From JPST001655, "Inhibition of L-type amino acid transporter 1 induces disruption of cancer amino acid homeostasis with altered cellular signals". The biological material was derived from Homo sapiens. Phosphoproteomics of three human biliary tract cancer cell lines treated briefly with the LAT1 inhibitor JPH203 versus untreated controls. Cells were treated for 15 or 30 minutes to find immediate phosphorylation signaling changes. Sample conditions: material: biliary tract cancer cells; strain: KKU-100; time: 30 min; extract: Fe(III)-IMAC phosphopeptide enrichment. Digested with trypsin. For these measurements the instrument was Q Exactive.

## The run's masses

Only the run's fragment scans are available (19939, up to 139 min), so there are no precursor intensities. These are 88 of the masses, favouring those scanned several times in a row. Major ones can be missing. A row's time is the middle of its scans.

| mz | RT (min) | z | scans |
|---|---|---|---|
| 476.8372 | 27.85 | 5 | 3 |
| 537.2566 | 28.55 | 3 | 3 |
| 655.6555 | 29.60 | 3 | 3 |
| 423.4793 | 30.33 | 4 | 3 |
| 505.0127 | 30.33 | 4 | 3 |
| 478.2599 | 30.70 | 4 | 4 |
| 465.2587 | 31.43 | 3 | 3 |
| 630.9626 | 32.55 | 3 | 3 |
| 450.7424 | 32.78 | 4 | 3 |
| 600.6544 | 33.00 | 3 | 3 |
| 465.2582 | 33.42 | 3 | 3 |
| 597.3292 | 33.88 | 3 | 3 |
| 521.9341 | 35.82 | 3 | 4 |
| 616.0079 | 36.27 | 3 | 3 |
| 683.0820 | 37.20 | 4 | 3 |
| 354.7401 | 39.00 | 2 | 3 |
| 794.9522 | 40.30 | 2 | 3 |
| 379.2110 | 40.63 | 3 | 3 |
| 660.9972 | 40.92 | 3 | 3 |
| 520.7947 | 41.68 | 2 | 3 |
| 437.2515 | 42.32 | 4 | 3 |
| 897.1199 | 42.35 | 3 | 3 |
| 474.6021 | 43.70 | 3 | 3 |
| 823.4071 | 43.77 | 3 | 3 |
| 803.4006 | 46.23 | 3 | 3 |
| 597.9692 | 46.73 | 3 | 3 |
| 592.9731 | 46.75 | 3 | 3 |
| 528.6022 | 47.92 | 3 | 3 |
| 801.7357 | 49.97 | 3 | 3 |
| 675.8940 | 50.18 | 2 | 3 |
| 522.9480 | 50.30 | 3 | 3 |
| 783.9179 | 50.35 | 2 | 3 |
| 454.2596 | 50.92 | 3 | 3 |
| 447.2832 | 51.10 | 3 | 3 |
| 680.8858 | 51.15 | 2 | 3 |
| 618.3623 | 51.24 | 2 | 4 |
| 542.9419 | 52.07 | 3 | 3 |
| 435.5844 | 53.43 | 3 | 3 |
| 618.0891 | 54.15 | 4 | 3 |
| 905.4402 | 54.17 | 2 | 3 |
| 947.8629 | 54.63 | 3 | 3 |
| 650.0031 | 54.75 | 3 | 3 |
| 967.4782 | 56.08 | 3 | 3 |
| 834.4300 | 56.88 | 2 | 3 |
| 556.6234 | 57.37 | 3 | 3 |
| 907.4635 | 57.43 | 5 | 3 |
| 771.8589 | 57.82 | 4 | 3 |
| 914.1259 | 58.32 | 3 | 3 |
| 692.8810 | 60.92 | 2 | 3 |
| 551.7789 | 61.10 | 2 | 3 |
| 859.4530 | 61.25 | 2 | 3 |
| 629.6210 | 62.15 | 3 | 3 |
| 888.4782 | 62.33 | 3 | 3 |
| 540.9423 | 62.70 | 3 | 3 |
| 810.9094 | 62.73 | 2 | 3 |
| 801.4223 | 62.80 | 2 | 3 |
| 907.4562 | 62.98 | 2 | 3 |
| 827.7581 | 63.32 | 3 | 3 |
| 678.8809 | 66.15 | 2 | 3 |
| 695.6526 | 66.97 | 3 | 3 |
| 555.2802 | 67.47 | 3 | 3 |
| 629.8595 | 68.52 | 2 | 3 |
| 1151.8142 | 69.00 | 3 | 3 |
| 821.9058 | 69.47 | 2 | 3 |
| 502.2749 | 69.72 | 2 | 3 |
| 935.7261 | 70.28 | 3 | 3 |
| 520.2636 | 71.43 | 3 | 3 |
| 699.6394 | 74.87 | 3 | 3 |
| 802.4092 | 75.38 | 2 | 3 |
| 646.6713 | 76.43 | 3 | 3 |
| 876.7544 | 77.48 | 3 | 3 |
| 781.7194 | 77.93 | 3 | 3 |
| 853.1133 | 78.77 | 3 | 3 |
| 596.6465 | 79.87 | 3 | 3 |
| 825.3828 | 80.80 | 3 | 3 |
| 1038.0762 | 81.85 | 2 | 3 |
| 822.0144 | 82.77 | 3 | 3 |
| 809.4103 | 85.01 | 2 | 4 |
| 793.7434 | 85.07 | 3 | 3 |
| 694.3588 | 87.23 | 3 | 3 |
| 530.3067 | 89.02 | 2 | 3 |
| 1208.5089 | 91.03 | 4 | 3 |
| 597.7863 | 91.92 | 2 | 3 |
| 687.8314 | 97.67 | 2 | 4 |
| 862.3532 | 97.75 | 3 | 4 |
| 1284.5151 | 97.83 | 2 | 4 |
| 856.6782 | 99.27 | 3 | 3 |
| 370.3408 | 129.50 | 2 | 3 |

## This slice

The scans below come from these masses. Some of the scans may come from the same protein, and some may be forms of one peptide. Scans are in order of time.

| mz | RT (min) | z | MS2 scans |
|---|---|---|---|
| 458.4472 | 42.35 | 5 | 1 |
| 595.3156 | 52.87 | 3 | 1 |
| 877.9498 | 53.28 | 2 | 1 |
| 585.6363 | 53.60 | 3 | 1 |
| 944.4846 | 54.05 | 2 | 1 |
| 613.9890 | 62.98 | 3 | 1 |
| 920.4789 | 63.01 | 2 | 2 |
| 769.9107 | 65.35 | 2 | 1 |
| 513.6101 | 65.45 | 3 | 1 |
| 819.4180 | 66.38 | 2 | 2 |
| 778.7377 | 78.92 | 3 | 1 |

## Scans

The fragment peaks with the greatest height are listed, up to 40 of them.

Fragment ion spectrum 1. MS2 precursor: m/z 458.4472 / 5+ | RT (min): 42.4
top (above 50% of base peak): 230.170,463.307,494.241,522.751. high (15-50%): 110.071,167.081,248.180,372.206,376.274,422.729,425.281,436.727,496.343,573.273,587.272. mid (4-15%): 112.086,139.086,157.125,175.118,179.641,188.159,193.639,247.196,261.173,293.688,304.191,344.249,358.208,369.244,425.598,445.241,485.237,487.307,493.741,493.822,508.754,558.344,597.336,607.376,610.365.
Proposed sequence: (+229.16)-RPMEEDGEEK(+229.16)S(-18.01)PSK(+229.16) (prob. 80%); or (+229.16)-RPMEEDGEEK(+229.16)SPS(-18.01)K(+229.16) (prob. 5%)
Protein: Interleukin enhancer-binding factor 3 (ILF3, Q12906)
Ion assignments (first sequence): y1+ = 376.27, y2+ = 463.31, y5++ = 493.82, y6++ = 558.34, b1++ = 193.64, b4++ = 372.21, b5++ = 436.73, b6++ = 494.24, b7++ = 522.75, b8++ = 587.27, b3-NH3+ = 597.34, b6-H2O++ = 485.24, int S(-18.01)P-CO = 139.09, int S(-18.01)P = 167.08, int EK(+229.16) = 487.31, R-NH3 immonium = 112.09, cleaved tag = 230.17

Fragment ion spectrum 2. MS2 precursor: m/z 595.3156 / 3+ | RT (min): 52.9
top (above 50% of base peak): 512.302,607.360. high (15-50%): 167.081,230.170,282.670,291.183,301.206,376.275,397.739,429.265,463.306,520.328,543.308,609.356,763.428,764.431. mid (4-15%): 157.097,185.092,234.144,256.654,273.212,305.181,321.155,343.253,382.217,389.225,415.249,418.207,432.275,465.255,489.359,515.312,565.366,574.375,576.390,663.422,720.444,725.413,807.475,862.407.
Proposed sequence: (+229.16)-ANQIS(+79.97)PSNSSLK(+229.16) (prob. 95%)
Protein: B-cell CLL/lymphoma 9-like protein (BCL9L, Q86UU0)
Ion assignments: y1+ = 376.28, y2+ = 489.36, y3+ = 576.39, y4+ = 663.42, b1+ = 301.21, b2+ = 415.25, b3+ = 543.31, b5-H3PO4+ = 725.41, a1+ = 273.21, a3+ = 515.31, cleaved tag = 230.17

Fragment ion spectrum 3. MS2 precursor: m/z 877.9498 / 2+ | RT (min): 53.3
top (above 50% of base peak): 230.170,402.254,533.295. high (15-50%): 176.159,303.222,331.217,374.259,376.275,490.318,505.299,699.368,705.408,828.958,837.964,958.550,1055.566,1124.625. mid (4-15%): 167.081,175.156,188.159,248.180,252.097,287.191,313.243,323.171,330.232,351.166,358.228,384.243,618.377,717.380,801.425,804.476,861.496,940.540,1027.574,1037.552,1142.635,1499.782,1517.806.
Proposed sequence: (+229.16)-TAMPS(+79.97)PGVSQNK(+229.16) (prob. 99%)
Protein: B-cell CLL/lymphoma 9-like protein (BCL9L, Q86UU0)
Ion assignments: y1+ = 376.28, y2+ = 490.32, y3+ = 618.38, y4+ = 705.41, y5+ = 804.48, y6+ = 861.50, y7+ = 958.55, b1+ = 331.22, b2+ = 402.25, b3+ = 533.30, y7-H2O+ = 940.54, y8-H3PO4+ = 1027.57, y9-H3PO4+ = 1124.63, b2-H2O+ = 384.24, b5-H3PO4+ = 699.37, a1+ = 303.22, a2+ = 374.26, a3+ = 505.30, precursor-H3PO4++ = 828.96, cleaved tag = 230.17

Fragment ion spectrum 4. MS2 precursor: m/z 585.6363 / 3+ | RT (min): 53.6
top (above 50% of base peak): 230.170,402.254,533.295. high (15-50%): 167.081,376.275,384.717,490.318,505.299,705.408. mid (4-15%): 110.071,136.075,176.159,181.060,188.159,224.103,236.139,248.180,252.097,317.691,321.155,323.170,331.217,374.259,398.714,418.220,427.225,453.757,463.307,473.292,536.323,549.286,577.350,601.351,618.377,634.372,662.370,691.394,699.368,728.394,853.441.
Same neutral mass as scan 3, in a different charge state and at about the same time. Recurring here: that scan's b1+, b2+, b3+, y1+, y2+, y3+ and y4+.
Proposed sequence: (+229.16)-TAMPS(+79.97)PGVSQNK(+229.16) (prob. 99%)
Protein: B-cell CLL/lymphoma 9-like protein (BCL9L, Q86UU0)
Ion assignments: y1+ = 376.28, y2+ = 490.32, y3+ = 618.38, y4+ = 705.41, b1+ = 331.22, b2+ = 402.25, b3+ = 533.30, y2-NH3+ = 473.29, y3-NH3+ = 601.35, b5-H3PO4+ = 699.37, b7-H3PO4+ = 853.44, a2+ = 374.26, a3+ = 505.30, cleaved tag = 230.17

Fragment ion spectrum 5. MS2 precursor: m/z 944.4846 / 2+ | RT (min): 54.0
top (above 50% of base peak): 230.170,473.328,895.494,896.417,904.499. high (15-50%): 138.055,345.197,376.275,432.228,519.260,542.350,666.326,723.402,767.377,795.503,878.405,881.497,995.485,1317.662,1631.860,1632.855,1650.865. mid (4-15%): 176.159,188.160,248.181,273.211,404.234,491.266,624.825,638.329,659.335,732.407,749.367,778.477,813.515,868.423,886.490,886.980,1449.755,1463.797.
Proposed sequence: (+229.16)-DSSFTEVPRS(+79.97)PK(+229.16) (prob. 99%)
Protein: Supervillin (SVIL, O95425)
Ion assignments: y1+ = 376.28, y2+ = 473.33, b1+ = 345.20, b2+ = 432.23, b3+ = 519.26, b4+ = 666.33, b5+ = 767.38, b6+ = 896.42, b7+ = 995.49, b9++ = 624.83, y3-H3PO4+ = 542.35, y5-H3PO4+ = 795.50, y11-H3PO4++ = 723.40, b5-H2O+ = 749.37, b6-H2O+ = 878.41, b10-H3PO4+ = 1317.66, b10-H3PO4++ = 659.34, a2+ = 404.23, a3+ = 491.27, a6+ = 868.42, precursor-H3PO4++ = 895.49, cleaved tag = 230.17

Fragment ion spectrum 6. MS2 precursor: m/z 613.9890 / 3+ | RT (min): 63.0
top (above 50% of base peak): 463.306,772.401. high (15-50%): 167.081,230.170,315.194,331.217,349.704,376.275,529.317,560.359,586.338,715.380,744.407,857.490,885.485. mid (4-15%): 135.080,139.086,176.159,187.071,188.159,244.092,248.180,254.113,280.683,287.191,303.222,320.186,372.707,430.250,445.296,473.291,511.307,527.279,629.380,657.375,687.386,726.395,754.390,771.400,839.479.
Proposed sequence: (+229.16)-TPTGEGLLDS(+79.97)PSK(+229.16) (prob. 99%)
Protein: Supervillin (SVIL, O95425)
Ion assignments: y1+ = 376.28, y2+ = 463.31, y3+ = 560.36, y3++ = 280.68, b1+ = 331.22, b3+ = 529.32, b4+ = 586.34, b5+ = 715.38, b6+ = 772.40, b7+ = 885.49, y2-H2O+ = 445.30, y4-H3PO4+ = 629.38, y4-H3PO4++ = 315.19, y5-H3PO4+ = 744.41, y5-H3PO4++ = 372.71, y6-H3PO4+ = 857.49, b3-H2O+ = 511.31, b6-H2O+ = 754.39, a1+ = 303.22, a5+ = 687.39, int GE = 187.07, int GEG = 244.09, cleaved tag = 230.17

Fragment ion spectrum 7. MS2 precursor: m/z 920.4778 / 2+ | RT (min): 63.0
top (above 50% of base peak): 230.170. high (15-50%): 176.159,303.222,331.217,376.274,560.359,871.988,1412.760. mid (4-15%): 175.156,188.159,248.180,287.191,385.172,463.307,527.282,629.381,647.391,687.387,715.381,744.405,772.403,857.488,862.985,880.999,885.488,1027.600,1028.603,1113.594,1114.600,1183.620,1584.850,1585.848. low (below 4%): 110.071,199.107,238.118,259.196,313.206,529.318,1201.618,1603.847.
The same neutral mass as scan 6, at another charge and at about the same time. Shared peaks include scan 6's b1+, b3+, b5+, b6+, b7+, y1+, y2+ and y3+.
Proposed sequence: (+229.16)-TPTGEGLLDS(+79.97)PSK(+229.16) (prob. 99%)
Protein: Supervillin (SVIL, O95425)
Ion assignments: y1+ = 376.27, y2+ = 463.31, y3+ = 560.36, b1+ = 331.22, b3+ = 529.32, b5+ = 715.38, b6+ = 772.40, b7+ = 885.49, b9+ = 1113.59, y4-H3PO4+ = 629.38, y5-H3PO4+ = 744.41, y6-H3PO4+ = 857.49, y8-H3PO4+ = 1027.60, a1+ = 303.22, a5+ = 687.39, int PT = 199.11, int PTGE = 385.17, cleaved tag = 230.17, b9+ isotope = 1114.60

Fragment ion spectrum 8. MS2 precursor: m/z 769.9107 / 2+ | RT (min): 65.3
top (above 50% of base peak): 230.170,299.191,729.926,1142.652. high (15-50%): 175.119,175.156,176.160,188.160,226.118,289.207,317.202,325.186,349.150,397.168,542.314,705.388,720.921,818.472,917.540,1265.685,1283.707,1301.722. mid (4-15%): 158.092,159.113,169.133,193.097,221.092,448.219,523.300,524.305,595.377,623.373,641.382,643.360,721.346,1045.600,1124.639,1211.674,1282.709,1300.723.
Proposed sequence: (+229.16)-S(+79.97)PQVLGSSLSVR (prob. 99%)
Protein: B-cell CLL/lymphoma 9-like protein (BCL9L, Q86UU0)
Ion assignments: y1+ = 175.12, y7+ = 705.39, y8+ = 818.47, y9+ = 917.54, y10+ = 1045.60, y10++ = 523.30, y11+ = 1142.65, b1+ = 397.17, b4+ = 721.35, y1-NH3+ = 158.09, y11-H2O+ = 1124.64, b3-H3PO4+ = 524.31, b4-H3PO4+ = 623.37, precursor-H3PO4++ = 720.92, int PQV = 325.19, cleaved tag = 230.17

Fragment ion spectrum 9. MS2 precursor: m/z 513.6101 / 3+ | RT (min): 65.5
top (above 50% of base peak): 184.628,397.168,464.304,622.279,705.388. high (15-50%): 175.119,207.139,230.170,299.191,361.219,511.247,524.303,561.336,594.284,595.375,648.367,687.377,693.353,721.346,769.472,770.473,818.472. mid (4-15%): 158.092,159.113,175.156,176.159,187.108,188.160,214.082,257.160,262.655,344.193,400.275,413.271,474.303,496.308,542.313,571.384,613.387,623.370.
Same neutral mass as scan 8, at another charge and at about the same time. Shared peaks include scan 8's b1+, b4+, y1+, y7+ and y8+.
Proposed sequence: (+229.16)-S(+79.97)PQVLGSSLSVR (prob. 99%)
Protein: B-cell CLL/lymphoma 9-like protein (BCL9L, Q86UU0)
Ion assignments: y1+ = 175.12, y3+ = 361.22, y4+ = 474.30, y5+ = 561.34, y6+ = 648.37, y7+ = 705.39, y8+ = 818.47, b1+ = 397.17, b3+ = 622.28, b4+ = 721.35, y1-NH3+ = 158.09, y2-NH3+ = 257.16, y3-NH3+ = 344.19, y7-H2O+ = 687.38, b3-H3PO4+ = 524.30, b4-H3PO4+ = 623.37, a3+ = 594.28, a4+ = 693.35, int SV-CO = 159.11, int SV = 187.11, cleaved tag = 230.17

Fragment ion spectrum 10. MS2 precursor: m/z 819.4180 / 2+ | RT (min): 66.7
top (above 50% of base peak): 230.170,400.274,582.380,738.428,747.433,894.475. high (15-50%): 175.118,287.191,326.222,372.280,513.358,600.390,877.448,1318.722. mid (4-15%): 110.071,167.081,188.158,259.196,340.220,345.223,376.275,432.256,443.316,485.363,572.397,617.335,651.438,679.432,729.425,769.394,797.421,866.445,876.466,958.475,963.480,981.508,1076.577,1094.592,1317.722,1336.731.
Proposed sequence: (+229.16)-GLLS(+79.97)PPM(+15.99)GQSGLR (prob. 99%)
Protein: B-cell CLL/lymphoma 9-like protein (BCL9L, Q86UU0)
Ion assignments: y1+ = 175.12, y3+ = 345.22, y4+ = 432.26, y6+ = 617.34, y9+ = 958.48, b1+ = 287.19, b2+ = 400.27, b3+ = 513.36, y8-CH4SO+ = 797.42, y9-CH4SO+ = 894.48, b4-H3PO4+ = 582.38, b5-H3PO4+ = 679.43, a1+ = 259.20, a2+ = 372.28, a3+ = 485.36, cleaved tag = 230.17

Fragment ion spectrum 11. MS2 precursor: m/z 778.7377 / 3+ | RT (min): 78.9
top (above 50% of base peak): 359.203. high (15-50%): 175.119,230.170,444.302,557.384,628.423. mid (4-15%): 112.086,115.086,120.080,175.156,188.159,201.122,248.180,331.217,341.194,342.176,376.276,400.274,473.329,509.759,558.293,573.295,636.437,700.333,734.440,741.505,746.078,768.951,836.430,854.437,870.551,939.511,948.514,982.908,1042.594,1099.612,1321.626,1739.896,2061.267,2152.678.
Proposed sequence: (+229.16)-TLLALEGDGLVRS(+79.97)PEDPSR (prob. 99%)
Protein: Supervillin (SVIL, O95425)
Ion assignments: y1+ = 175.12, y3+ = 359.20, b1+ = 331.22, b2+ = 444.30, b3+ = 557.38, b4+ = 628.42, b5+ = 741.51, b6+ = 870.55, b8+ = 1042.59, b9+ = 1099.61, b12++ = 734.44, y3-H2O+ = 341.19, y3-NH3+ = 342.18, b13-H3PO4++ = 768.95, b16-H3PO4++ = 939.51, precursor-H3PO4+++ = 746.08, R-NH3 immonium = 112.09, cleaved tag = 230.17

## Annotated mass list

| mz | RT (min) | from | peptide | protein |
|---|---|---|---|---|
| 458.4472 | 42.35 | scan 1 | (+229.16)-RPMEEDGEEK(+229.16)S(-18.01)PSK(+229.16) (site uncertain) | ILF3 |
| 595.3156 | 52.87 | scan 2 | (+229.16)-ANQIS(+79.97)PSNSSLK(+229.16) | BCL9L |
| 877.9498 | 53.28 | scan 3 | (+229.16)-TAMPS(+79.97)PGVSQNK(+229.16) | BCL9L |
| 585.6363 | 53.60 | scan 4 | (+229.16)-TAMPS(+79.97)PGVSQNK(+229.16) | BCL9L |
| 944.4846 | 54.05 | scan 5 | (+229.16)-DSSFTEVPRS(+79.97)PK(+229.16) | SVIL |
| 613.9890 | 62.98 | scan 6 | (+229.16)-TPTGEGLLDS(+79.97)PSK(+229.16) | SVIL |
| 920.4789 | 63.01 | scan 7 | (+229.16)-TPTGEGLLDS(+79.97)PSK(+229.16) | SVIL |
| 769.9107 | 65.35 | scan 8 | (+229.16)-S(+79.97)PQVLGSSLSVR | BCL9L |
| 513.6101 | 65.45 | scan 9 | (+229.16)-S(+79.97)PQVLGSSLSVR | BCL9L |
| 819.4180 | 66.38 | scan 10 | (+229.16)-GLLS(+79.97)PPM(+15.99)GQSGLR | BCL9L |
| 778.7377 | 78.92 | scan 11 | (+229.16)-TLLALEGDGLVRS(+79.97)PEDPSR | SVIL |

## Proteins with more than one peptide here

- Scans 2, 3, 4, 8, 9 and 10: 4 peptides of B-cell CLL/lymphoma 9-like protein (BCL9L, Q86UU0). These scans cover residues 84-95, 747-759, 975-986 and 1013-1024 of its 1499 residues.
- Scans 5, 6, 7 and 11: 3 peptides of Supervillin (SVIL, O95425). These scans cover residues 236-247, 455-473 and 1111-1123 of its 2214 residues.